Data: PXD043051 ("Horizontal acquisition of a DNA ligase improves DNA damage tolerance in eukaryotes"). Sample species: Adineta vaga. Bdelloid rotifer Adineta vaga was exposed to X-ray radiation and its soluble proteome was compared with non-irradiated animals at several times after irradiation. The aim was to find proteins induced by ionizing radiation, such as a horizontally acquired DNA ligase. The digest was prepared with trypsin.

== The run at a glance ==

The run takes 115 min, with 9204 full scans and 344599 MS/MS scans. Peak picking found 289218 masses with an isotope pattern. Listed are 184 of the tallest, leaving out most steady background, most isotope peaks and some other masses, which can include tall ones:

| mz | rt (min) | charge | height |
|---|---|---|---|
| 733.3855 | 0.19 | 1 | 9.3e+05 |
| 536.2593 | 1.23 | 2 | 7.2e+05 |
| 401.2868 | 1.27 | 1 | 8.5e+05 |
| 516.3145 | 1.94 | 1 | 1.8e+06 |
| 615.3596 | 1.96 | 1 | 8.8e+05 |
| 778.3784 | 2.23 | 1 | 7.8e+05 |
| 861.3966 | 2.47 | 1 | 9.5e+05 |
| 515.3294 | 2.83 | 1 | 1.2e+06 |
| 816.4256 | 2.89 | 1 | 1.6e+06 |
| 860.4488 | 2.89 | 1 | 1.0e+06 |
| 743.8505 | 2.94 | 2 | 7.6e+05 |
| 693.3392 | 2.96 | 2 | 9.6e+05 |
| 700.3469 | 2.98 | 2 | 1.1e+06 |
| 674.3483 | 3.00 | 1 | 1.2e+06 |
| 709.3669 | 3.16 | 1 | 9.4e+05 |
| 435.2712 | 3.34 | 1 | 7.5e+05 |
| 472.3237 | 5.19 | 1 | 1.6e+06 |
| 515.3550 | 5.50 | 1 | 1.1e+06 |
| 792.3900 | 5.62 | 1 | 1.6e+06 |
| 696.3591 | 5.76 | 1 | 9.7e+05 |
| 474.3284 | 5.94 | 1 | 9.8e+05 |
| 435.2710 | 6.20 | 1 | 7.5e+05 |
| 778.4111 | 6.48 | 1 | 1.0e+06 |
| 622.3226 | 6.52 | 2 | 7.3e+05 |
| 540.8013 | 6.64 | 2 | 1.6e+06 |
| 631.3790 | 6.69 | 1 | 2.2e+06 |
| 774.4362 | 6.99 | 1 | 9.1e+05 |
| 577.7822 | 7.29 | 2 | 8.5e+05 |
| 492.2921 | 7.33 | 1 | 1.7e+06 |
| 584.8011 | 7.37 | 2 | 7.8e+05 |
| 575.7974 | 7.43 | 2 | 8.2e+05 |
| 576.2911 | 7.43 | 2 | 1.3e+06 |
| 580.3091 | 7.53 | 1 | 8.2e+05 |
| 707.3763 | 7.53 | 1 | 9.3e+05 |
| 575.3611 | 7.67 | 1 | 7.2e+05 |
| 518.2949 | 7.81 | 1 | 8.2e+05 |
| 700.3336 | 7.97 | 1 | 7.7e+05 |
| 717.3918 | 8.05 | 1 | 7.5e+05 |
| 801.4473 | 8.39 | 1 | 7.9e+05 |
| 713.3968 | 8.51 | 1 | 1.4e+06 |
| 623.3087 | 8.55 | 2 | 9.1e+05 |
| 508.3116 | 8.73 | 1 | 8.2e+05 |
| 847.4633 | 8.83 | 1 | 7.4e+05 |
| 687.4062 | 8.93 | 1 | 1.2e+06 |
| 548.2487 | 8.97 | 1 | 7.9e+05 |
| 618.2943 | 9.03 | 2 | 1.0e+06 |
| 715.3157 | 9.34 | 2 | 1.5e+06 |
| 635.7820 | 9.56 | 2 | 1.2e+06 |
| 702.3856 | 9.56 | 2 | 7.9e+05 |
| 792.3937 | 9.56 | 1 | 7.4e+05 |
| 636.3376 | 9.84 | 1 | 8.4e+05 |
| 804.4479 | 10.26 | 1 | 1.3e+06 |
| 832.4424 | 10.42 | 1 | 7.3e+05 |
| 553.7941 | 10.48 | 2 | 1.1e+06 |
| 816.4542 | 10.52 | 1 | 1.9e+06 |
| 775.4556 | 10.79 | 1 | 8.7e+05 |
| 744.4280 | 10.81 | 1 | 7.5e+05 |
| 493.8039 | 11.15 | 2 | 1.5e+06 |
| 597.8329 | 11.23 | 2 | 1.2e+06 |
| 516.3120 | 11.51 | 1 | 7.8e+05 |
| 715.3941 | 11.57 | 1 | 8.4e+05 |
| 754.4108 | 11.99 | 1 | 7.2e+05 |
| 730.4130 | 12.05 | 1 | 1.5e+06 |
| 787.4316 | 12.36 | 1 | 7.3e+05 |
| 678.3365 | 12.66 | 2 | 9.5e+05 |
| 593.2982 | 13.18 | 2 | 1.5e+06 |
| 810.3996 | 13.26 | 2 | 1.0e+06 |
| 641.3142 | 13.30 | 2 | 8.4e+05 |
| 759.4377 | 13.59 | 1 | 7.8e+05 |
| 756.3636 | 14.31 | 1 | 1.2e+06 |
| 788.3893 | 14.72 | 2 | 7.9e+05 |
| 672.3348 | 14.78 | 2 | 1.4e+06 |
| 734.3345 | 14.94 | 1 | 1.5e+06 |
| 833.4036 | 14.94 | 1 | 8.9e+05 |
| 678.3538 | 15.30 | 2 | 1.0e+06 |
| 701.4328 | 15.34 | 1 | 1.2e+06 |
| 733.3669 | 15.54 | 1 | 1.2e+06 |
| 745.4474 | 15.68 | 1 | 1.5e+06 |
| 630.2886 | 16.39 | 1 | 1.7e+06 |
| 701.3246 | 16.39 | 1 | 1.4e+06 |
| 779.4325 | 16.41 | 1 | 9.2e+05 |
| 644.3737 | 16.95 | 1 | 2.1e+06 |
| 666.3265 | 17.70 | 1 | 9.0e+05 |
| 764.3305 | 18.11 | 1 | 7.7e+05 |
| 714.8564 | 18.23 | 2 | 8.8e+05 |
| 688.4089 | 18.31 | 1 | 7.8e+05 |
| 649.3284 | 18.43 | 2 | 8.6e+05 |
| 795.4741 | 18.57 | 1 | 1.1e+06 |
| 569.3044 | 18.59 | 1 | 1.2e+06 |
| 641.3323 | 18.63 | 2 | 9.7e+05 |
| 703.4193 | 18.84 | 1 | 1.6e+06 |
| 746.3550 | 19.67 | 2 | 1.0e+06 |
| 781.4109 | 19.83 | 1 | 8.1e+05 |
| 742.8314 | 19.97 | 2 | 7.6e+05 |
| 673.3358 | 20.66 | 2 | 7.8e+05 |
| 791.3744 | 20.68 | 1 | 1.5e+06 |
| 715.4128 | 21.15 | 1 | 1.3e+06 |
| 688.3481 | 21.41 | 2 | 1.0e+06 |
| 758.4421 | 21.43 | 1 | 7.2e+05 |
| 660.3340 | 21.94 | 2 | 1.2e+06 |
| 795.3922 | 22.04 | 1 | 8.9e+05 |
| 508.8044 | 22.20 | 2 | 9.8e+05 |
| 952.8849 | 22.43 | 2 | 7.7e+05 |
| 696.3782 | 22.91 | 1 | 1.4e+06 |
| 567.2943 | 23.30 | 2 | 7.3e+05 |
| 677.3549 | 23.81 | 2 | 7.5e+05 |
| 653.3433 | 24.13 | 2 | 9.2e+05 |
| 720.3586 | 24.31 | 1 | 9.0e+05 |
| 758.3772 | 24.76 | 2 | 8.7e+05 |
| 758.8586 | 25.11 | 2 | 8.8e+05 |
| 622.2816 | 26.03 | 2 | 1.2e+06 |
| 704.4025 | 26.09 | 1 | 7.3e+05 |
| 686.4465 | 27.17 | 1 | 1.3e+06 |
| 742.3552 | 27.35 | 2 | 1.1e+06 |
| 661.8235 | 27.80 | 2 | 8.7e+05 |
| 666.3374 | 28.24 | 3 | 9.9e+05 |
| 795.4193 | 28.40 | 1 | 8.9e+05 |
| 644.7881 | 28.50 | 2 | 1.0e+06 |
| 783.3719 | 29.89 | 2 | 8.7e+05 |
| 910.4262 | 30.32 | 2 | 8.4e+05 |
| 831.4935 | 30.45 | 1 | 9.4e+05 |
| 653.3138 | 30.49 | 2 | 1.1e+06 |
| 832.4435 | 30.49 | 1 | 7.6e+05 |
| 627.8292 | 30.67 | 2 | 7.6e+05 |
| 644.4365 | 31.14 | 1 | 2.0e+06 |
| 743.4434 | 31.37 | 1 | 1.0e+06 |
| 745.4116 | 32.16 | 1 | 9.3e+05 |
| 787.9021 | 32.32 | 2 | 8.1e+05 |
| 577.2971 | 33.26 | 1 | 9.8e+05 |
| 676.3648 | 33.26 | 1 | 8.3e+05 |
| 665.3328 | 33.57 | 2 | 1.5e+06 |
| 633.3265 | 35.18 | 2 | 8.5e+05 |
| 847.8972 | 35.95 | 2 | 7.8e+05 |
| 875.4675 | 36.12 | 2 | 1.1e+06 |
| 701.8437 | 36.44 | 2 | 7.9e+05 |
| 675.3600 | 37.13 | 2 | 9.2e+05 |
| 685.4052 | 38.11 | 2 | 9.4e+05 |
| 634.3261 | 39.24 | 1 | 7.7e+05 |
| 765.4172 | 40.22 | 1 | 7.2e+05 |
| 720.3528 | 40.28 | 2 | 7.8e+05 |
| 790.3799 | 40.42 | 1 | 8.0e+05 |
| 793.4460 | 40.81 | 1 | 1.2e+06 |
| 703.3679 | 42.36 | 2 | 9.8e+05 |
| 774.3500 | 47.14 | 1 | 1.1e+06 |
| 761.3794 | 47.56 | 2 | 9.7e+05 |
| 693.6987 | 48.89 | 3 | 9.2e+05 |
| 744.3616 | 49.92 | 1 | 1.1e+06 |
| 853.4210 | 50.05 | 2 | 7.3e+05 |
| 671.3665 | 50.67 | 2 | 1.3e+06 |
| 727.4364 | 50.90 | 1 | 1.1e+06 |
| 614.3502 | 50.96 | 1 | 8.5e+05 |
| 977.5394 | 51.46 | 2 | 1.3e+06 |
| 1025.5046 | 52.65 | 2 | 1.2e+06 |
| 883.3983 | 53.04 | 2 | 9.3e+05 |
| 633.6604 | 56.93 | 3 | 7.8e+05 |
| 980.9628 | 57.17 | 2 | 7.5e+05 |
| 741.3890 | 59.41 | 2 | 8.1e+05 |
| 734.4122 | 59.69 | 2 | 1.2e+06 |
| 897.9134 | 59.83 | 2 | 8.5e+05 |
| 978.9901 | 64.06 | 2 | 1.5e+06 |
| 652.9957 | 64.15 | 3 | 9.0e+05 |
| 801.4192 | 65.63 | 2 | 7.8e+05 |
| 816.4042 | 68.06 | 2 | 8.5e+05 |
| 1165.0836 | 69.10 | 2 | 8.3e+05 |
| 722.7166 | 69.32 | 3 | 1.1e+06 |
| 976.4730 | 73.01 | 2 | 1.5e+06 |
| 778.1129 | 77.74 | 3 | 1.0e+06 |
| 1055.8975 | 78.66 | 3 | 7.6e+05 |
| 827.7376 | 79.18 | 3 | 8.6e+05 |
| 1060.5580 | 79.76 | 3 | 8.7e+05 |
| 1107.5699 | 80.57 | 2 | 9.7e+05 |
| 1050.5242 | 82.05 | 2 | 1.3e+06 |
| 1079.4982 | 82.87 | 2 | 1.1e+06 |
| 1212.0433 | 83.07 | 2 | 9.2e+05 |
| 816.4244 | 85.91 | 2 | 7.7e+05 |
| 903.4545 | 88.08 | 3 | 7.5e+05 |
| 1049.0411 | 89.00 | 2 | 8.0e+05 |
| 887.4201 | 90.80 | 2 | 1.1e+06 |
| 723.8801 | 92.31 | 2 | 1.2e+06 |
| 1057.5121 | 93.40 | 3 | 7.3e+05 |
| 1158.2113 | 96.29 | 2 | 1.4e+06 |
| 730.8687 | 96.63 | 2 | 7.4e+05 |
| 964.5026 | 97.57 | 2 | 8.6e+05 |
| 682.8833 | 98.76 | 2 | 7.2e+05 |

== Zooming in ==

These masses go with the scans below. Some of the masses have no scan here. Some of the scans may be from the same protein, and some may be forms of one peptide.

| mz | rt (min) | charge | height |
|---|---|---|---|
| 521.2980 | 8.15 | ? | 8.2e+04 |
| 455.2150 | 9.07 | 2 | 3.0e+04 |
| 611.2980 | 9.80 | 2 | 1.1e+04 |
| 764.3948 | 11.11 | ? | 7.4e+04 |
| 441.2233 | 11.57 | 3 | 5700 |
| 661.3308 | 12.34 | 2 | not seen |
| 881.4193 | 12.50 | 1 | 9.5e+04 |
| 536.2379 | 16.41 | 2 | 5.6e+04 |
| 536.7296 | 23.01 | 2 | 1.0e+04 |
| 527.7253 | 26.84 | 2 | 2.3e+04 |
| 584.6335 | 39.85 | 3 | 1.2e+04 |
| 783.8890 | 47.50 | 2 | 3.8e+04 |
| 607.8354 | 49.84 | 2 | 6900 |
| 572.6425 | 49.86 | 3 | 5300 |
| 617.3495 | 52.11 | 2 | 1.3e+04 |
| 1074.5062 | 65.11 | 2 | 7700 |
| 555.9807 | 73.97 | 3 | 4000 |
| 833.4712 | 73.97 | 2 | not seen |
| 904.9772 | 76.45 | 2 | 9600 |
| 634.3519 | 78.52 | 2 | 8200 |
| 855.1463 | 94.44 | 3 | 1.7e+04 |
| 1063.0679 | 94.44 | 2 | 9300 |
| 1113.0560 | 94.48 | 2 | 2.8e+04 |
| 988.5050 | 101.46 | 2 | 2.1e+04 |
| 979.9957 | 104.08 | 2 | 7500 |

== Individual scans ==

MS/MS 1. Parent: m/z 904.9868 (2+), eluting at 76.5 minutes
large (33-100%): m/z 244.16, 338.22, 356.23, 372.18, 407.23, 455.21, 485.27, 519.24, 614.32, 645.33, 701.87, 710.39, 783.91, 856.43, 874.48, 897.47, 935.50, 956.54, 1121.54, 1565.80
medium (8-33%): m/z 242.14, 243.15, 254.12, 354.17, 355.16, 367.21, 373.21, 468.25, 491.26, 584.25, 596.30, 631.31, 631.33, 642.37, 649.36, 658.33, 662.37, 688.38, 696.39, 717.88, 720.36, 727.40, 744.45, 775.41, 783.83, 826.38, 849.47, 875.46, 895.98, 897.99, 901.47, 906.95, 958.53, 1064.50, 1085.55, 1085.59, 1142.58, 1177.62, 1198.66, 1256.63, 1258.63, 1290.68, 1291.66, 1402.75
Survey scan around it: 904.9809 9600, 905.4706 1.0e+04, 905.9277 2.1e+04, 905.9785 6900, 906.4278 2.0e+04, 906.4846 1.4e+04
ID: FLEEIFRPQELYPK
Confidence: probable
Could also be: FIEELFRPQELYPK (unlikely)
Assigned peaks for the first candidate: {"243.15": "b(2)-H2O+", "244.16": "y(2)+", "355.16": "internal PQE", "407.23": "y(3)+", "468.25": "b(7)++", "519.24": "b(4)+", "614.32": "b(5)-H2O+", "631.31": "internal PQELY", "645.33": "b(10)++", "649.36": "y(5)+", "701.87": "b(11)++", "710.39": "y(11)++", "874.48": "y(7)+", "895.98": "precursor-H2O++", "935.50": "b(7)+", "1177.62": "y(9)+", "1402.75": "b(11)+", "1565.80": "b(12)+"}

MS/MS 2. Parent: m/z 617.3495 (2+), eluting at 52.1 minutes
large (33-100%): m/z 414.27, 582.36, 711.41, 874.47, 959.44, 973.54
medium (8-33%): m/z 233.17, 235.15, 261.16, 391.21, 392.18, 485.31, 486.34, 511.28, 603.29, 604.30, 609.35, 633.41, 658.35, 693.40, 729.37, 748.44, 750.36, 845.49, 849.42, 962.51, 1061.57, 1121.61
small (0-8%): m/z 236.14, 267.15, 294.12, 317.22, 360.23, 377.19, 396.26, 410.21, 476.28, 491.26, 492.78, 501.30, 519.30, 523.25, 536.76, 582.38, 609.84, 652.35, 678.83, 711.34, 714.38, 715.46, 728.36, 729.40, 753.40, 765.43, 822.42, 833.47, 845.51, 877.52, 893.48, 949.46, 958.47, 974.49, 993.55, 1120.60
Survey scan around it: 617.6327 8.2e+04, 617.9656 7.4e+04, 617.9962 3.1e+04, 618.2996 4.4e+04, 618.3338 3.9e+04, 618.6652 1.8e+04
ID: IFVYEPAPGIK
Confidence: confident
Assigned peaks: {"233.17": "a(2)+", "261.16": "b(2)+", "317.22": "y(3)+", "360.23": "b(3)+", "392.18": "internal VYE", "396.26": "y(4)-H2O+", "410.21": "internal FVY", "414.27": "y(4)+", "485.31": "y(5)+", "582.36": "y(6)+", "693.40": "y(7)-H2O+", "711.41": "y(7)+", "874.47": "y(8)+", "973.54": "y(9)+", "974.49": "b(9)+", "1120.60": "y(10)+"}

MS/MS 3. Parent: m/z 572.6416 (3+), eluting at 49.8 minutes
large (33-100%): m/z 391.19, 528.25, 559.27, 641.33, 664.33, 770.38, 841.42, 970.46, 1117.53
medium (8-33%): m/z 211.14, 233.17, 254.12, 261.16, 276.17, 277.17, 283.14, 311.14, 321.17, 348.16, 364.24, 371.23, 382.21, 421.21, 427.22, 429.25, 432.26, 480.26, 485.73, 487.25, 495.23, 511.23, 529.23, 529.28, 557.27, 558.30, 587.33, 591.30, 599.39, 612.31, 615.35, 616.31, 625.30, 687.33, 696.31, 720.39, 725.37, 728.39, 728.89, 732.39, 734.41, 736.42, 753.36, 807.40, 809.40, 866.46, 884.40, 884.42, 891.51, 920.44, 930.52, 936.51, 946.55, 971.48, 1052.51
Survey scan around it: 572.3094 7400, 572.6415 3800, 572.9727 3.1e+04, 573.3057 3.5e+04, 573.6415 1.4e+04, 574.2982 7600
ID: no peptide assigned

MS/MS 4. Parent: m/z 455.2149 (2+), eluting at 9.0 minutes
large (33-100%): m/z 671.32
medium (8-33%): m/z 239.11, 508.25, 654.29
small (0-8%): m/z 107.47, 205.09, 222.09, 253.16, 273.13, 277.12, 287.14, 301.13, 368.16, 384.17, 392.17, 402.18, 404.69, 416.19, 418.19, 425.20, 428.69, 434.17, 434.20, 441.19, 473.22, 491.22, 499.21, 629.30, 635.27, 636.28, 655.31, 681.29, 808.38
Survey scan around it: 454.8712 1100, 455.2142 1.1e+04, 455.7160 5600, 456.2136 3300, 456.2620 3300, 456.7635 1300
ID: THYGFER
Confidence: confident
Assigned peaks: {"239.11": "b(2)+", "273.13": "internal HY-CO", "277.12": "internal FE", "287.14": "y(2)-NH3+", "301.13": "internal HY", "368.16": "b(6)++", "384.17": "b(3)-H2O+", "402.18": "b(3)+", "404.69": "y(6)++", "434.20": "y(3)-NH3+", "441.19": "b(4)-H2O+", "491.22": "y(4)-NH3+", "508.25": "y(4)+", "654.29": "y(5)-NH3+", "671.32": "y(5)+", "808.38": "y(6)+"}

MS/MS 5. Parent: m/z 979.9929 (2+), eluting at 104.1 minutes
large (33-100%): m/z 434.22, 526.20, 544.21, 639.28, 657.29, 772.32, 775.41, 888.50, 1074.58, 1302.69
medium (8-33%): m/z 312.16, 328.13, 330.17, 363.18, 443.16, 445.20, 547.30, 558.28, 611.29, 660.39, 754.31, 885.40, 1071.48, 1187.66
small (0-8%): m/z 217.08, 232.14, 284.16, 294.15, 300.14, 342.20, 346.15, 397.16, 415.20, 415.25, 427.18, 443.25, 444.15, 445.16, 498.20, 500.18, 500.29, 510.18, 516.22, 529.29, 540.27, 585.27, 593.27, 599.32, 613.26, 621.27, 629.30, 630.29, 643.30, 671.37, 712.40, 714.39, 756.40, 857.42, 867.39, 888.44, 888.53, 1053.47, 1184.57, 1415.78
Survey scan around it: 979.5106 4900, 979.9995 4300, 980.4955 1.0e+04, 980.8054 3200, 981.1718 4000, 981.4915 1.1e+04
ID: C[Pyro-carbamidomethyl]ALDTIDIWIDLIAMGR
Confidence: likely
Assigned peaks: {"217.08": "internal DT", "232.14": "y(2)+", "300.14": "a(3)+", "312.16": "internal LDT-H2O", "328.13": "b(3)+", "330.17": "internal LDT", "342.20": "internal IDI", "346.15": "y(3)-NH3+", "363.18": "y(3)+", "415.20": "internal DIW", "434.22": "y(4)+", "443.16": "b(4)+", "445.20": "internal DTID", "516.22": "a(5)+", "526.20": "b(5)-H2O+", "544.21": "b(5)+", "547.30": "y(5)+", "629.30": "a(6)+", "639.28": "b(6)-H2O+", "657.29": "b(6)+", "660.39": "y(6)+", "754.31": "b(7)-H2O+", "772.32": "b(7)+", "775.41": "y(7)+", "867.39": "b(8)-H2O+", "885.40": "b(8)+", "888.50": "y(8)+", "1053.47": "b(9)-H2O+", "1071.48": "b(9)+", "1074.58": "y(9)+", "1184.57": "b(10)+", "1187.66": "y(10)+", "1302.69": "y(11)+", "1415.78": "y(12)+"}

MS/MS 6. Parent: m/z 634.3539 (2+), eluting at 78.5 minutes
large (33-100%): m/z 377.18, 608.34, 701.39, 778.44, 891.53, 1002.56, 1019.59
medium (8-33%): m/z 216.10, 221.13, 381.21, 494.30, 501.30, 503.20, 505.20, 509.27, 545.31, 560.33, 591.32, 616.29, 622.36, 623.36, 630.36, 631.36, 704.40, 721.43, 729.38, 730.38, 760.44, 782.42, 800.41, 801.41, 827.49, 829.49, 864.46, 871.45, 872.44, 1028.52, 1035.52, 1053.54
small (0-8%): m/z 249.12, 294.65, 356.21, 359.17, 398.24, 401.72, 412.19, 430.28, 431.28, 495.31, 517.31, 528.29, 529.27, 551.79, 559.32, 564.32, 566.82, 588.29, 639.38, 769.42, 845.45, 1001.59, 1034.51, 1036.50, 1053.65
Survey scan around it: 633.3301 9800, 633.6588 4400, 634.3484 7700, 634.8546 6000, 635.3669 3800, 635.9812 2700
ID: TFQLGLNIFSK
Confidence: confident
Assigned peaks: {"221.13": "a(2)+", "249.12": "b(2)+", "359.17": "b(3)-H2O+", "377.18": "b(3)+", "381.21": "y(3)+", "398.24": "internal LGLN", "494.30": "y(4)+", "501.30": "y(9)-H2O++", "529.27": "b(5)-H2O+", "591.32": "y(5)-NH3+", "608.34": "y(5)+", "704.40": "y(6)-NH3+", "721.43": "y(6)+", "760.44": "y(7)-H2O+", "778.44": "y(7)+", "891.53": "y(8)+", "1001.59": "y(9)-H2O+", "1002.56": "y(9)-NH3+", "1019.59": "y(9)+"}
Apparently also in the isolation window: RADC[Carbamidomethyl]ILAAYYAAEAALR (3+), giving y(4)+ 430.28, b(4)+ 503.20, y(5)+ 559.32, b(5)+ 616.29, y(6)+ 630.36, y(7)+ 701.39, b(7)+ 800.41, y(8)+ 864.46, b(8)+ 871.45, b(9)+ 1034.51

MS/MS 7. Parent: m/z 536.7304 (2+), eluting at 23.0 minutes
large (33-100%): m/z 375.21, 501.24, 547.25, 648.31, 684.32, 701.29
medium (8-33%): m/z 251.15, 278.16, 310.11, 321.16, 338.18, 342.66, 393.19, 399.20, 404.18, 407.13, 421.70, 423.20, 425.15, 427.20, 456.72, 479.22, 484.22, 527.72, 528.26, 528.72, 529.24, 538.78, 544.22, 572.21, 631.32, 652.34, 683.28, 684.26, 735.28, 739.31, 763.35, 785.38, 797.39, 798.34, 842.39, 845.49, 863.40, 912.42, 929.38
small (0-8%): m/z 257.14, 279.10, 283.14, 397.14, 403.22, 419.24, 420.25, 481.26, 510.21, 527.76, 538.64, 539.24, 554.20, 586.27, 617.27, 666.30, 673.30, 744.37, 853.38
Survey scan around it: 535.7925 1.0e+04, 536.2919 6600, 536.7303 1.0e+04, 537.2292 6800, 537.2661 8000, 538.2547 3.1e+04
ID: DN[Deamidated]GHFYYR
Confidence: confident
Assigned peaks: {"310.11": "internal N[Deamidated]GH", "321.16": "y(2)-NH3+", "338.18": "y(2)+", "393.19": "y(5)++", "397.14": "a(4)+", "407.13": "b(4)-H2O+", "421.70": "y(6)++", "425.15": "b(4)+", "479.22": "y(7)++", "484.22": "y(3)-NH3+", "501.24": "y(3)+", "527.72": "precursor-H2O++", "554.20": "b(5)-H2O+", "572.21": "b(5)+", "648.31": "y(4)+", "735.28": "b(6)+", "785.38": "y(5)+", "842.39": "y(6)+"}

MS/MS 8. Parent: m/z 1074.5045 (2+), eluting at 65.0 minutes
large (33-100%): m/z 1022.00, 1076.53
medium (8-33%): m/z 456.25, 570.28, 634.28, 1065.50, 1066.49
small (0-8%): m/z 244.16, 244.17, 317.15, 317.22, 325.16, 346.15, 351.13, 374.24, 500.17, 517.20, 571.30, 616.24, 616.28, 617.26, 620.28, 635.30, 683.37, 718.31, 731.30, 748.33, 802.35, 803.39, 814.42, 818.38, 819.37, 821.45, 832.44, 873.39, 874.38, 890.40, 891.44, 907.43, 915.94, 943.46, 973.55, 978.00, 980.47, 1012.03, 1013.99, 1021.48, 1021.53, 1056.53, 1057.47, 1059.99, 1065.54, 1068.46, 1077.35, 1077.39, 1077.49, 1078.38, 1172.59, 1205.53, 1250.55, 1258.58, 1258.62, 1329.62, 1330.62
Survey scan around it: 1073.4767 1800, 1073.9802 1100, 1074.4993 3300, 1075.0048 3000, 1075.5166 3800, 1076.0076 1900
ID: QATSM[Oxidation]VNAASDIEMLNPDPK
Confidence: confident
Assigned peaks: {"244.16": "y(2)+", "456.25": "y(4)+", "517.20": "b(5)-H2O+", "570.28": "y(5)+", "616.28": "b(6)-H2O+", "617.26": "b(6)-NH3+", "634.28": "b(6)+", "683.37": "y(6)+", "731.30": "b(7)-NH3+", "748.33": "b(7)+", "802.35": "b(8)-NH3+", "814.42": "y(7)+", "819.37": "b(8)+", "873.39": "b(9)-NH3+", "890.40": "b(9)+", "943.46": "y(8)+", "1056.53": "y(9)+", "1065.50": "precursor-H2O++", "1205.53": "b(12)+", "1258.58": "y(11)+", "1329.62": "y(12)+", "1330.62": "y(12)+ iso1"}

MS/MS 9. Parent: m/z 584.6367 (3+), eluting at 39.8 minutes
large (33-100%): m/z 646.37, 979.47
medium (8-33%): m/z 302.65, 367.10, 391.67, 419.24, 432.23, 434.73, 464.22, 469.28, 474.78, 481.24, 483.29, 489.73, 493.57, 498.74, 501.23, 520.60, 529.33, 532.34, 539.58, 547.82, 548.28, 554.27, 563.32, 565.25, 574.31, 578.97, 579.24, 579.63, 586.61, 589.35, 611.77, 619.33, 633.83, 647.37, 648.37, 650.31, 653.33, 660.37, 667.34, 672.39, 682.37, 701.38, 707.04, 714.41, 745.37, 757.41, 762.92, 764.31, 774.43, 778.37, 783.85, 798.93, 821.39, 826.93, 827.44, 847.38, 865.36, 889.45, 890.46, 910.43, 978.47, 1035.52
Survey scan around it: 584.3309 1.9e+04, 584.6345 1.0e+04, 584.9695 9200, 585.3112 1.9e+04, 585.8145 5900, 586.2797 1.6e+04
ID: GKYHTLYDQGGLMLR
Confidence: probable
Assigned peaks: {"419.24": "y(3)+", "432.23": "b(7)++", "489.73": "b(8)++", "578.97": "precursor-NH3+++", "589.35": "y(5)+", "633.83": "y(11)++", "646.37": "y(6)+", "667.34": "b(12)++", "682.37": "b(6)-H2O+", "757.41": "y(7)-NH3+", "774.43": "y(7)+", "889.45": "y(8)+", "978.47": "b(8)+"}

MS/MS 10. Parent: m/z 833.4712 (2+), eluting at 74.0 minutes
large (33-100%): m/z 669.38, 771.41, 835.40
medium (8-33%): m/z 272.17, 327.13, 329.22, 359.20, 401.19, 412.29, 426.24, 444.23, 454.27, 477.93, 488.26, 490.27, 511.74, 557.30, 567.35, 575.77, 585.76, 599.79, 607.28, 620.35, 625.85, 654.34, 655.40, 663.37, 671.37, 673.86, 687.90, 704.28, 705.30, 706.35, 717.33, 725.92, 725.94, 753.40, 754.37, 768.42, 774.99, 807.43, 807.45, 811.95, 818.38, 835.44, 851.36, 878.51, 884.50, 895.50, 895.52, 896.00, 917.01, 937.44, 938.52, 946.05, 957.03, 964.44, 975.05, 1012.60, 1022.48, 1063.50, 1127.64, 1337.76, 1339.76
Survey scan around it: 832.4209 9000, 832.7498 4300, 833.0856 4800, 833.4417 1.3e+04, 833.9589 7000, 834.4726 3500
ID: TNLPIDKIPWEALR
Confidence: confident
Assigned peaks: {"426.24": "b(4)+", "454.27": "internal PIDK", "567.35": "internal PIDKI", "654.34": "b(6)+", "669.38": "y(11)++", "725.92": "y(12)++", "753.40": "y(6)-H2O+", "771.41": "y(6)+", "878.51": "b(8)-NH3+", "884.50": "y(7)+", "895.52": "b(8)+", "1012.60": "y(8)+", "1127.64": "y(9)+", "1337.76": "y(11)+"}

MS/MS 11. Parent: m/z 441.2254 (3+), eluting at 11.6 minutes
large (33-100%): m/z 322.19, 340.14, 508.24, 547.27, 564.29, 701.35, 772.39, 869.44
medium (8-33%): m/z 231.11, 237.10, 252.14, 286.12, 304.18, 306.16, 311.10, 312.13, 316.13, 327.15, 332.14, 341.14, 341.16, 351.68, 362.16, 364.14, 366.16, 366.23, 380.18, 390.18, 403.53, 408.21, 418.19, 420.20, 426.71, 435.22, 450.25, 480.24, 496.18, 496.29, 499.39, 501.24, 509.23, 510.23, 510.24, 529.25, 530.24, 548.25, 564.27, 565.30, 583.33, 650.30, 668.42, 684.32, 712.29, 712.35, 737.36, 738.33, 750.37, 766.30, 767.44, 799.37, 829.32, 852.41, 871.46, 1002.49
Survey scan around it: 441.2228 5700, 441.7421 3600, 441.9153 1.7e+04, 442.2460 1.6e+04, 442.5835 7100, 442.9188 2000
ID: LHAMPAHNQFR
Confidence: confident
Assigned peaks: {"304.18": "b(3)-H2O+", "306.16": "internal PAH", "322.19": "b(3)+", "340.14": "internal HAM", "390.18": "internal NQF", "403.53": "y(10)+++", "420.20": "internal PAHN", "426.71": "y(7)-NH3++", "435.22": "y(7)++", "450.25": "y(3)+", "547.27": "y(4)-NH3+", "564.29": "y(4)+", "684.32": "y(5)-NH3+", "701.35": "y(5)+", "772.39": "y(6)+", "852.41": "y(7)-NH3+", "869.44": "y(7)+"}

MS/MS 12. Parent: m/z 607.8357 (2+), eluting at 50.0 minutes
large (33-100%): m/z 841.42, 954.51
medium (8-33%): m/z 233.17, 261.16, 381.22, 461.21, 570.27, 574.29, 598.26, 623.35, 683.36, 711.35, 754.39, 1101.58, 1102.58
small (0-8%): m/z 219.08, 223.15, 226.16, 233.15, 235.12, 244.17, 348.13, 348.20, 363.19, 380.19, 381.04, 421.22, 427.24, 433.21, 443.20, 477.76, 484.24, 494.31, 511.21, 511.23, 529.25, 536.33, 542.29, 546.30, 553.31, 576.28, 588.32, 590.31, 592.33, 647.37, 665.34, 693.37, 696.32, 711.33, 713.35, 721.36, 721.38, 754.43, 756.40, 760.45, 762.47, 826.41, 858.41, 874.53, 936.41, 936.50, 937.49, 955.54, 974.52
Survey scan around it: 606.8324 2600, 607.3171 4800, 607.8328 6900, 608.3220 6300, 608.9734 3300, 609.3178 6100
ID: LFLSMEIHPK
Confidence: confident
Assigned peaks: {"219.08": "internal SM", "226.16": "y(2)-H2O+", "233.17": "a(2)+", "244.17": "y(2)+", "261.16": "b(2)+", "380.19": "internal EIH", "381.22": "y(3)+", "421.22": "y(7)++", "461.21": "internal LSME", "477.76": "y(8)++", "494.31": "y(4)+", "511.23": "internal MEIH", "542.29": "y(9)-H2O++", "592.33": "b(5)+", "623.35": "y(5)+", "693.37": "a(6)+", "721.36": "b(6)+", "754.39": "y(6)+", "841.42": "y(7)+", "936.50": "y(8)-H2O+", "937.49": "y(8)-NH3+", "954.51": "y(8)+", "1101.58": "y(9)+", "1102.58": "y(9)+ iso1"}

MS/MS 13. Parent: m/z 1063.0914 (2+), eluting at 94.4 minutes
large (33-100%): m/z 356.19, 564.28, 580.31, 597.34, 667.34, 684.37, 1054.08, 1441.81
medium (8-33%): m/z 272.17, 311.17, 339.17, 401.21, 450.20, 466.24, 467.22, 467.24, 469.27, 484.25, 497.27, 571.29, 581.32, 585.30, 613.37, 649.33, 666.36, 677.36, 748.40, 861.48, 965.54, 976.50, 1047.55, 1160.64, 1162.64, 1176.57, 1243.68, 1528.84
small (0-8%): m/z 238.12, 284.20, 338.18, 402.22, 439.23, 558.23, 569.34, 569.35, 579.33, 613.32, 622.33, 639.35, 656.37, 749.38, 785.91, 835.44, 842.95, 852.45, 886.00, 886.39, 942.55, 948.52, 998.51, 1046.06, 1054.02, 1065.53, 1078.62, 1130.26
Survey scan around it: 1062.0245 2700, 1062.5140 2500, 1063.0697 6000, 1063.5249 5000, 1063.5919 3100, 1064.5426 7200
ID: QNIQLSPAILADLAIYEPR
Confidence: confident
Assigned peaks: {"272.17": "y(2)+", "338.18": "b(3)-H2O+", "339.17": "b(3)-NH3+", "356.19": "b(3)+", "401.21": "y(3)+", "466.24": "b(4)-H2O+", "467.22": "b(4)-NH3+", "484.25": "b(4)+", "564.28": "y(4)+", "569.34": "a(5)+", "579.33": "b(5)-H2O+", "580.31": "b(5)-NH3+", "597.34": "b(5)+", "656.37": "a(6)+", "666.36": "b(6)-H2O+", "667.34": "b(6)-NH3+", "677.36": "y(5)+", "684.37": "b(6)+", "748.40": "y(6)+", "835.44": "b(8)-NH3+", "852.45": "b(8)+", "861.48": "y(7)+", "948.52": "b(9)-NH3+", "965.54": "b(9)+", "976.50": "y(8)+", "1047.55": "y(9)+", "1054.08": "precursor-H2O++", "1078.62": "b(10)+", "1160.64": "y(10)+", "1441.81": "y(13)+", "1528.84": "y(14)+"}

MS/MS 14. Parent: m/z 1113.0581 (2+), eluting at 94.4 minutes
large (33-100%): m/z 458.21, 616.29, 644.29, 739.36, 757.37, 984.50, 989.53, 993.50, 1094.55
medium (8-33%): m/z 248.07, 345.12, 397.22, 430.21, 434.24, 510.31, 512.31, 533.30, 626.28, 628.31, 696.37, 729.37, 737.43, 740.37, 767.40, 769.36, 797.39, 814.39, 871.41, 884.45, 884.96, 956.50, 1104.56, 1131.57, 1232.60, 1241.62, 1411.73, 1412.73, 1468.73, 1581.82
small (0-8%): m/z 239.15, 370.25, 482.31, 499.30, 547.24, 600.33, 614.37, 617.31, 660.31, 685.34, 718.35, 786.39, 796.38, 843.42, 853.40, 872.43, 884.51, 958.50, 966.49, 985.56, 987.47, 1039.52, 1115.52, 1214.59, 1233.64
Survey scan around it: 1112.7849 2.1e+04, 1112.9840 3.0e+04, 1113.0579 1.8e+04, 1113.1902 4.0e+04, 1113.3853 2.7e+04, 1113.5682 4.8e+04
ID: SC[Carbamidomethyl]PIWLGGLFTPEAYVTASR
Confidence: confident
Assigned peaks: {"248.07": "b(2)+", "345.12": "b(3)+", "397.22": "internal PIW", "430.21": "a(4)+", "434.24": "y(4)+", "458.21": "b(4)+", "510.31": "internal PIWL", "533.30": "y(5)+", "616.29": "a(5)+", "626.28": "b(5)-H2O+", "644.29": "b(5)+", "696.37": "y(6)+", "729.37": "a(6)+", "739.36": "b(6)-H2O+", "757.37": "b(6)+", "767.40": "y(7)+", "786.39": "a(7)+", "796.38": "b(7)-H2O+", "814.39": "b(7)+", "843.42": "a(8)+", "853.40": "b(8)-H2O+", "871.41": "b(8)+", "884.45": "y(16)++", "884.96": "y(16)++ iso1", "956.50": "a(9)+", "966.49": "b(9)-H2O+", "984.50": "b(9)+", "989.53": "y(18)++", "993.50": "y(9)+", "1094.55": "y(10)+", "1104.56": "precursor-NH3++", "1131.57": "b(10)+", "1214.59": "b(11)-H2O+", "1232.60": "b(11)+", "1241.62": "y(11)+", "1411.73": "y(13)+", "1412.73": "y(13)+ iso1", "1468.73": "y(14)+", "1581.82": "y(15)+"}

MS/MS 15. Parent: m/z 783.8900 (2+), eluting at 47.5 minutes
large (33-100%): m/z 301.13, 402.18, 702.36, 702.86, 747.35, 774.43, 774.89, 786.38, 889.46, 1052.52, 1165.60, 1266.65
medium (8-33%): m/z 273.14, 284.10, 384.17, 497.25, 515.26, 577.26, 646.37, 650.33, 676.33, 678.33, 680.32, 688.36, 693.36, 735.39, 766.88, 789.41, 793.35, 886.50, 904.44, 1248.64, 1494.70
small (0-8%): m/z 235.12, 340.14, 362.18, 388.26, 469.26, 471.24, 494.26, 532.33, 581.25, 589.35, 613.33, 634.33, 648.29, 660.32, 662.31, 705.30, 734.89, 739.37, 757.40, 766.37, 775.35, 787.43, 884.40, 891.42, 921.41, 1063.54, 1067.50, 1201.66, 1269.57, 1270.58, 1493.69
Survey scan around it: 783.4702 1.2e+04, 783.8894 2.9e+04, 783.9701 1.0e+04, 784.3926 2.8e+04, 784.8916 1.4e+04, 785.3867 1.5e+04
Relative to scan 9, the neutral mass is about 185.12 Da lighter. The peaks in common include that scan's y(5)+, y(6)+, y(7)+ and y(8)+. Shifted by that mass: scan 9's b(8)+ to 793.35 (b(6)+ here).
ID: YHTLYDQGGLMLR
Confidence: confident
Assigned peaks: {"273.14": "a(2)+", "301.13": "b(2)+", "384.17": "b(3)-H2O+", "402.18": "b(3)+", "497.25": "b(4)-H2O+", "515.26": "b(4)+", "532.33": "y(4)+", "589.35": "y(5)+", "646.37": "y(6)+", "650.33": "a(5)+", "660.32": "b(5)-H2O+", "678.33": "b(5)+", "693.36": "y(12)-H2O++", "702.36": "y(12)++", "702.86": "y(12)++ iso1", "757.40": "y(7)-NH3+", "774.43": "y(7)+", "774.89": "precursor-H2O++", "775.35": "b(6)-H2O+", "793.35": "b(6)+", "889.46": "y(8)+", "921.41": "b(7)+", "1052.52": "y(9)+", "1165.60": "y(10)+", "1248.64": "y(11)-H2O+", "1266.65": "y(11)+"}

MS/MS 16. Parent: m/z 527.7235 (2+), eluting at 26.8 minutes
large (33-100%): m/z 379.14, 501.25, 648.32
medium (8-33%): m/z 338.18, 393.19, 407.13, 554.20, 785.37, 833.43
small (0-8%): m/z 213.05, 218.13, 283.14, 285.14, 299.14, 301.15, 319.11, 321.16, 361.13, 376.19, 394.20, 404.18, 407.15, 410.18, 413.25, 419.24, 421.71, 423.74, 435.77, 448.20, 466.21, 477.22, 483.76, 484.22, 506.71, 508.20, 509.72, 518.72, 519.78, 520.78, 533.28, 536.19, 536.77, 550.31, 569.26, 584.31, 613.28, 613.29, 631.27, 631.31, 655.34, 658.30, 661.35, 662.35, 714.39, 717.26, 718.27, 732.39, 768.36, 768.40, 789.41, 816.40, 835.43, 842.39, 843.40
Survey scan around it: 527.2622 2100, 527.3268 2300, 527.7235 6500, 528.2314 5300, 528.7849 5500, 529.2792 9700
Against scan 7, the neutral mass is about 18.01 Da lighter. Shared peaks include that scan's y(2)+, y(3)+, y(4)+, y(5)+, y(5)++, y(6)+ and y(6)++. Shifted by that mass: scan 7's b(4)+ to 407.13, b(5)+ to 554.20, b(6)+ to 717.26.
ID: DN[Ammonia-loss]GHFYYR
Confidence: likely
Assigned peaks: {"213.05": "b(2)+", "285.14": "internal HF", "321.16": "y(2)-NH3+", "338.18": "y(2)+", "379.14": "a(4)+", "393.19": "y(5)++", "407.13": "b(4)+", "421.71": "y(6)++", "448.20": "internal HFY", "484.22": "y(3)-NH3+", "501.25": "y(3)+", "518.72": "precursor-H2O++", "536.19": "b(5)-H2O+", "554.20": "b(5)+", "648.32": "y(4)+", "717.26": "b(6)+", "785.37": "y(5)+", "842.39": "y(6)+"}

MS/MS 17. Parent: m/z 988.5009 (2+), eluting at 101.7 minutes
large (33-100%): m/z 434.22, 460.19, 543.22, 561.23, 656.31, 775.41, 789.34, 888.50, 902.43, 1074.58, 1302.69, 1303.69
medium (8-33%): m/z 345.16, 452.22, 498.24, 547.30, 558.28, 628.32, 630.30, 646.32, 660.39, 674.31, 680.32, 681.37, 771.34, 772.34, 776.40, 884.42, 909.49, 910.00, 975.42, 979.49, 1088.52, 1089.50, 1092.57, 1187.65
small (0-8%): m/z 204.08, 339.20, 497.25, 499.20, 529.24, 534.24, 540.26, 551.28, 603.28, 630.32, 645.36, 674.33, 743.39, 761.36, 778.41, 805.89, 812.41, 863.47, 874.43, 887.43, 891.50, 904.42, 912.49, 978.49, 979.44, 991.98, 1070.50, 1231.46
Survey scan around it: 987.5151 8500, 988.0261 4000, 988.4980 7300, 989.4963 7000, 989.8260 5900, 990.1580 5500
ID: C[Carbamidomethyl]ALDTIDIWIDLIAMGR
Confidence: confident
Assigned peaks: {"204.08": "a(2)+", "345.16": "b(3)+", "434.22": "y(4)+", "460.19": "b(4)+", "543.22": "b(5)-H2O+", "547.30": "y(5)+", "561.23": "b(5)+", "646.32": "a(6)+", "656.31": "b(6)-H2O+", "660.39": "y(6)+", "674.31": "b(6)+", "771.34": "b(7)-H2O+", "775.41": "y(7)+", "789.34": "b(7)+", "884.42": "b(8)-H2O+", "888.50": "y(8)+", "902.43": "b(8)+", "979.49": "precursor-H2O++", "1070.50": "b(9)-H2O+", "1074.58": "y(9)+", "1187.65": "y(10)+", "1302.69": "y(11)+", "1303.69": "y(11)+ iso1"}

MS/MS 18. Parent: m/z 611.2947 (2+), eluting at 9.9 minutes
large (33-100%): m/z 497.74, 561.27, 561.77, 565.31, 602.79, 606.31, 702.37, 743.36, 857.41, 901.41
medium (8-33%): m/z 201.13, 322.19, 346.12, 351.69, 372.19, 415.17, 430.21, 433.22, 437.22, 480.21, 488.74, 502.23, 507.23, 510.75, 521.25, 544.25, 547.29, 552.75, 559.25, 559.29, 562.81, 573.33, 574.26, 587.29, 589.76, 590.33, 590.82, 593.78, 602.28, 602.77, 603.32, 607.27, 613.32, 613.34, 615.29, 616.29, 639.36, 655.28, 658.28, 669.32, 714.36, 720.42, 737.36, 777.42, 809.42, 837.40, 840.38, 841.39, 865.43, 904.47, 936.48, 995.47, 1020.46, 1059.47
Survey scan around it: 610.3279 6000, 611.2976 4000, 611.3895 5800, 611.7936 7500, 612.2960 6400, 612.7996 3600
ID: VTYNHVNSMR picked at isotope +1
Confidence: confident
Assigned peaks: {"372.19": "y(6)++", "415.17": "internal YNH", "502.23": "y(8)-NH3++", "507.23": "y(4)+", "552.75": "y(9)-NH3++", "561.27": "y(9)++", "561.77": "y(9)++ iso1", "587.29": "a(5)+", "602.28": "precursor-NH3++", "606.31": "y(5)+", "615.29": "b(5)+", "714.36": "b(6)+", "743.36": "y(6)+", "840.38": "y(7)-NH3+", "841.39": "y(7)-NH3+ iso1", "857.41": "y(7)+", "1020.46": "y(8)+"}

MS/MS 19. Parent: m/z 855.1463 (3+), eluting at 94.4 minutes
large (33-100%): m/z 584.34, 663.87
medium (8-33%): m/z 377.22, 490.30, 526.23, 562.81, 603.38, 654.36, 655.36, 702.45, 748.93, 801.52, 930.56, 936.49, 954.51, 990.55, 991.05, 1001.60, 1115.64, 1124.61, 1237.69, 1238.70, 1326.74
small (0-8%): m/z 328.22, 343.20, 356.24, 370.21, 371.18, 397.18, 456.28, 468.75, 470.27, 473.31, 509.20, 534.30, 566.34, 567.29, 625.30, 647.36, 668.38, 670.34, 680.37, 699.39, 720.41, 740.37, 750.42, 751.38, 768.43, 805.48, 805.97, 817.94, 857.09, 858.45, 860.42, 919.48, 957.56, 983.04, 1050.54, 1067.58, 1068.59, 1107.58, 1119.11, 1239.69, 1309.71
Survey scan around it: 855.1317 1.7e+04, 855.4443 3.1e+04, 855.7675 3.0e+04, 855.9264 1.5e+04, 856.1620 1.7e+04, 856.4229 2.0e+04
ID: TLIQQPSWLGLPNNAEVVLLTTR
Confidence: confident
Assigned peaks: {"328.22": "b(3)+", "370.21": "internal IQQ", "377.22": "y(3)+", "397.18": "internal PNNA", "456.28": "b(4)+", "490.30": "y(4)+", "526.23": "internal PNNAE", "566.34": "b(5)-H2O+", "584.34": "b(5)+", "603.38": "y(5)+", "625.30": "internal PNNAEV", "654.36": "internal PSWLGL", "655.36": "y(12)-NH3++", "663.87": "y(12)++", "702.45": "y(6)+", "720.41": "y(13)++", "748.93": "y(14)++", "750.42": "b(7)-H2O+", "768.43": "b(7)+", "801.52": "y(7)+", "930.56": "y(8)+", "936.49": "b(8)-H2O+", "954.51": "b(8)+", "990.55": "y(18)++", "991.05": "y(18)++ iso1", "1001.60": "y(9)+", "1067.58": "b(9)+", "1068.59": "b(9)+ iso1", "1107.58": "b(10)-NH3+", "1115.64": "y(10)+", "1124.61": "b(10)+", "1237.69": "b(11)+", "1309.71": "y(12)-NH3+", "1326.74": "y(12)+"}

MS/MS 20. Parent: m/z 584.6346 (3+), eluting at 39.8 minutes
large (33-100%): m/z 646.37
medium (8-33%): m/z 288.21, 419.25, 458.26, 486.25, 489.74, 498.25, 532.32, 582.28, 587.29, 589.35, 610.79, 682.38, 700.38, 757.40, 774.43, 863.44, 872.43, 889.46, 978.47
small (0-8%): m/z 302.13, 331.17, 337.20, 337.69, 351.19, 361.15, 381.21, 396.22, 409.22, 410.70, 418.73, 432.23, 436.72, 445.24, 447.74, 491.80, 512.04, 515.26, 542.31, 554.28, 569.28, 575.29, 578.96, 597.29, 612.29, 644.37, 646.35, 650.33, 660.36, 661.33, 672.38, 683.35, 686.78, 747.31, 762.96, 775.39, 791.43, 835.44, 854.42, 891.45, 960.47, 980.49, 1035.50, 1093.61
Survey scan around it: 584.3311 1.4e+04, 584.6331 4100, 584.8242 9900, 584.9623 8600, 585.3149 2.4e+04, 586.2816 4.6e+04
The same precursor as scan 9 and at about the same time. Recurring here: that scan's b(7)++, b(8)+, b(8)++, y(3)+, y(5)+, y(6)+, y(7)+ and y(8)+.
ID: GKYHTLYDQGGLMLR
Confidence: confident
Assigned peaks: {"288.21": "y(2)+", "331.17": "b(3)-H2O+", "419.25": "y(3)+", "432.23": "b(7)++", "436.72": "y(8)-NH3++", "486.25": "b(4)+", "489.74": "b(8)++", "515.26": "internal YHTL", "532.32": "y(4)+", "569.28": "b(5)-H2O+", "578.96": "precursor-NH3+++", "582.28": "b(10)++", "587.29": "b(5)+", "589.35": "y(5)+", "610.79": "b(11)++", "646.37": "y(6)+", "672.38": "a(6)+", "682.38": "b(6)-H2O+", "683.35": "b(6)-NH3+", "700.38": "b(6)+", "757.40": "y(7)-NH3+", "774.43": "y(7)+", "775.39": "y(13)-NH3++", "835.44": "a(7)+", "863.44": "b(7)+", "872.43": "y(8)-NH3+", "889.46": "y(8)+", "960.47": "b(8)-H2O+", "978.47": "b(8)+", "1035.50": "y(9)-NH3+"}

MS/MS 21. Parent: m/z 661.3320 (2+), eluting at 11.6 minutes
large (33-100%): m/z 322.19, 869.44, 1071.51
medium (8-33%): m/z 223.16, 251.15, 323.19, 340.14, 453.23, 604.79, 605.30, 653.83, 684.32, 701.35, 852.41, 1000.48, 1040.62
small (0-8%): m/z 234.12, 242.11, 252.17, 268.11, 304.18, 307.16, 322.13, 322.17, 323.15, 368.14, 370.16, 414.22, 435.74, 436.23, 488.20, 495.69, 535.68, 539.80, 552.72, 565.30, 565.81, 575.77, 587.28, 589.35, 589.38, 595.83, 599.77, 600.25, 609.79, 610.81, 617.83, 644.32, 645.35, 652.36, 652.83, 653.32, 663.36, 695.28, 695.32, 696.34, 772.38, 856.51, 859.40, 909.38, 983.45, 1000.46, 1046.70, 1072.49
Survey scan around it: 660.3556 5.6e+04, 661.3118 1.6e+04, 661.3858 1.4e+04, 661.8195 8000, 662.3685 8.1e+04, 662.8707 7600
The same neutral mass as scan 11, in a different charge state and at about the same time. Recurring here: scan 11's b(3)+, y(5)+, y(6)+ and y(7)+.
ID: LHAMPAHNQFR
Confidence: confident
Assigned peaks: {"223.16": "a(2)+", "251.15": "b(2)+", "304.18": "b(3)-H2O+", "322.19": "b(3)+", "340.14": "internal HAM", "453.23": "b(4)+", "604.79": "y(10)++", "652.83": "precursor-NH3++", "684.32": "y(5)-NH3+", "701.35": "y(5)+", "772.38": "y(6)+", "852.41": "y(7)-NH3+", "869.44": "y(7)+", "983.45": "b(9)-NH3+", "1000.48": "b(9)+", "1071.51": "y(9)+"}

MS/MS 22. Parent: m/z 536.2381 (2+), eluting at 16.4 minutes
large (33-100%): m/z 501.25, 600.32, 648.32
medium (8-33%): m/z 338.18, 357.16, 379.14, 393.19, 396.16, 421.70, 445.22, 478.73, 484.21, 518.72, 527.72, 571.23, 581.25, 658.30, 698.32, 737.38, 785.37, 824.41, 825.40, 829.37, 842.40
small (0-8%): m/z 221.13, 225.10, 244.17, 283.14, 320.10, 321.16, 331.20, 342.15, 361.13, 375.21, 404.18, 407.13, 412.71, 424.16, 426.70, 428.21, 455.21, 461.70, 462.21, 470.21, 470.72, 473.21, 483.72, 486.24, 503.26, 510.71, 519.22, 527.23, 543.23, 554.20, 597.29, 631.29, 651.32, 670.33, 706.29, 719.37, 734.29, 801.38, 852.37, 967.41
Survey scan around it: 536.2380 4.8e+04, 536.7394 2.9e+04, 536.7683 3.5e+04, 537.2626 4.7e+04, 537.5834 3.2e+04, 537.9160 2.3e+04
Compared with scan 7, the neutral mass is about 0.98 Da lighter. Shared peaks include scan 7's y(2)+, y(3)+, y(4)+, y(5)+, y(5)++, y(6)+ and y(6)++. Moved by the same mass, divided by the ion's charge: that scan's b(4)+ to 424.16, b(5)+ to 571.23, b(6)+ to 734.29, y(7)++ to 478.73.
ID: DNGHFYYR
Confidence: confident
Assigned peaks: {"321.16": "y(2)-NH3+", "338.18": "y(2)+", "393.19": "y(5)++", "396.16": "a(4)+", "407.13": "b(4)-NH3+", "421.70": "y(6)++", "424.16": "b(4)+", "470.21": "y(7)-NH3++", "478.73": "y(7)++", "501.25": "y(3)+", "527.23": "precursor-H2O++", "527.72": "precursor-NH3++", "543.23": "a(5)+", "554.20": "b(5)-NH3+", "571.23": "b(5)+", "631.29": "y(4)-NH3+", "648.32": "y(4)+", "706.29": "a(6)+", "734.29": "b(6)+", "785.37": "y(5)+", "842.40": "y(6)+"}
Apparently also in the isolation window: TFSHPQMPK (2+), giving y(2)+ 244.17, y(3)+ 375.21, b(4)+ 473.21, y(5)+ 600.32, b(6)+ 698.32, y(6)+ 737.38, y(7)+ 824.41, b(7)+ 829.37

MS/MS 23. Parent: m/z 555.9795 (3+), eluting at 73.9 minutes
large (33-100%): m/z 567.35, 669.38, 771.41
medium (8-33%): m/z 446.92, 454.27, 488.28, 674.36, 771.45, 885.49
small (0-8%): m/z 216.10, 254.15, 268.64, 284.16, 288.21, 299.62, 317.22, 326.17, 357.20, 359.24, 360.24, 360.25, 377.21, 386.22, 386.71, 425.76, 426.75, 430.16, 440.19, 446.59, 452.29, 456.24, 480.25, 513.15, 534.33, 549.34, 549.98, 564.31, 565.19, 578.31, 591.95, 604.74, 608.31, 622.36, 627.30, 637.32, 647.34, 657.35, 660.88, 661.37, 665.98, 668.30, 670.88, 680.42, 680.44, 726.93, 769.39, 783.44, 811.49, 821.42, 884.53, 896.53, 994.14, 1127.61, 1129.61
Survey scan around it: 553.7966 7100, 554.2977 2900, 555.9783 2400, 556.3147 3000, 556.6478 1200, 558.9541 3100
ID: TNLPIDKIPWEALR
Confidence: confident
Assigned peaks: {"216.10": "b(2)+", "326.17": "internal PID", "359.24": "y(3)+", "377.21": "y(6)-H2O++", "386.22": "y(6)++", "454.27": "internal PIDK", "488.28": "y(4)+", "549.98": "precursor-H2O+++", "564.31": "y(9)++", "567.35": "internal PIDKI", "637.32": "b(6)-NH3+", "669.38": "y(11)++", "674.36": "y(5)+", "771.41": "y(6)+", "1127.61": "y(9)+"}

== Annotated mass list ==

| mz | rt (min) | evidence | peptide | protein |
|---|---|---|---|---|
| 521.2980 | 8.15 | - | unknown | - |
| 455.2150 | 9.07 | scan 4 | THYGFER | DUF1349 domain-containing protein (A0A813YEX3) |
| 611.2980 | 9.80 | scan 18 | VTYNHVNSMR picked at isotope +1 | a variant or close relative of Uncharacterized protein (A0A813QDG3) |
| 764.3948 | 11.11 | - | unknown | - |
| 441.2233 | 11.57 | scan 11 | LHAMPAHNQFR | Dynein heavy chain, cytoplasmic (A0A814RNX3) |
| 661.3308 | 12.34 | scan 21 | LHAMPAHNQFR | Dynein heavy chain, cytoplasmic (A0A814RNX3) |
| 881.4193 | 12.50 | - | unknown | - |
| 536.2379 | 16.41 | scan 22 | DNGHFYYR | DUF1349 domain-containing protein (A0A813YEX3) |
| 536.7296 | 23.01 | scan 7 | DN[Deamidated]GHFYYR | DUF1349 domain-containing protein (A0A813YEX3) |
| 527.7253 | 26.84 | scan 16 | DN[Ammonia-loss]GHFYYR (uncertain) | DUF1349 domain-containing protein (A0A813YEX3), if the peptide is right |
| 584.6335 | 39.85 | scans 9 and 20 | GKYHTLYDQGGLMLR | DUF1349 domain-containing protein (A0A813YEX3) |
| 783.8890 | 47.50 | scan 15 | YHTLYDQGGLMLR | DUF1349 domain-containing protein (A0A813YEX3) |
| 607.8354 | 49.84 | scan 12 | LFLSMEIHPK | Dynein heavy chain, cytoplasmic (A0A814RNX3) |
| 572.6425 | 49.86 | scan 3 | unknown | - |
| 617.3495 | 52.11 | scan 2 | IFVYEPAPGIK | Dynein heavy chain, cytoplasmic (A0A814RNX3) |
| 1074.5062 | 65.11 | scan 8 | QATSM[Oxidation]VNAASDIEMLNPDPK | Uncharacterized protein (A0A813QDG3) |
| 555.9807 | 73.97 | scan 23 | TNLPIDKIPWEALR | Dynein heavy chain, cytoplasmic (A0A814RNX3) |
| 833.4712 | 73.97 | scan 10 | TNLPIDKIPWEALR | Dynein heavy chain, cytoplasmic (A0A814RNX3) |
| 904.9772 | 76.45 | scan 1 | FLEEIFRPQELYPK | Uncharacterized protein (A0A813QDG3) |
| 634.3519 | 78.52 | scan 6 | TFQLGLNIFSK | Uncharacterized protein (A0A813QDG3) |
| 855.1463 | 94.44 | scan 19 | TLIQQPSWLGLPNNAEVVLLTTR | Dynein heavy chain, cytoplasmic (A0A814RNX3) |
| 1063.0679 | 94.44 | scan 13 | QNIQLSPAILADLAIYEPR | Uncharacterized protein (A0A813YDP2) |
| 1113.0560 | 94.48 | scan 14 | SC[Carbamidomethyl]PIWLGGLFTPEAYVTASR | Dynein heavy chain, cytoplasmic (A0A814RNX3) |
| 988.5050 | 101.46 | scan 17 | C[Carbamidomethyl]ALDTIDIWIDLIAMGR | Dynein heavy chain, cytoplasmic (A0A814RNX3) |
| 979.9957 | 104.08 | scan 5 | C[Pyro-carbamidomethyl]ALDTIDIWIDLIAMGR (uncertain) | Dynein heavy chain, cytoplasmic (A0A814RNX3), if the peptide is right |

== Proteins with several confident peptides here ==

- Scans 1, 6, 8 and 18: 4 peptides of Uncharacterized protein (XAT740_LOCUS1197, A0A813QDG3, Adineta ricciae) or of its close relatives.
- Scans 2, 10, 11, 12, 14, 17, 19, 21 and 23: 7 peptides of Dynein heavy chain, cytoplasmic (EDS130_LOCUS21755, A0A814RNX3, Adineta ricciae). These scans cover residues 4128-4148, 4159-4169, 4229-4259, 4335-4357 and 4537-4556 of its 4684 residues. Scan 5 may belong here too.
- Scans 4, 7, 9, 15, 20 and 22: 4 peptides of DUF1349 domain-containing protein (BJG266_LOCUS9418, A0A813YEX3, Adineta steineri). These scans cover residues 33-47 and 63-77 of its 191 residues. Scan 16 may belong here too.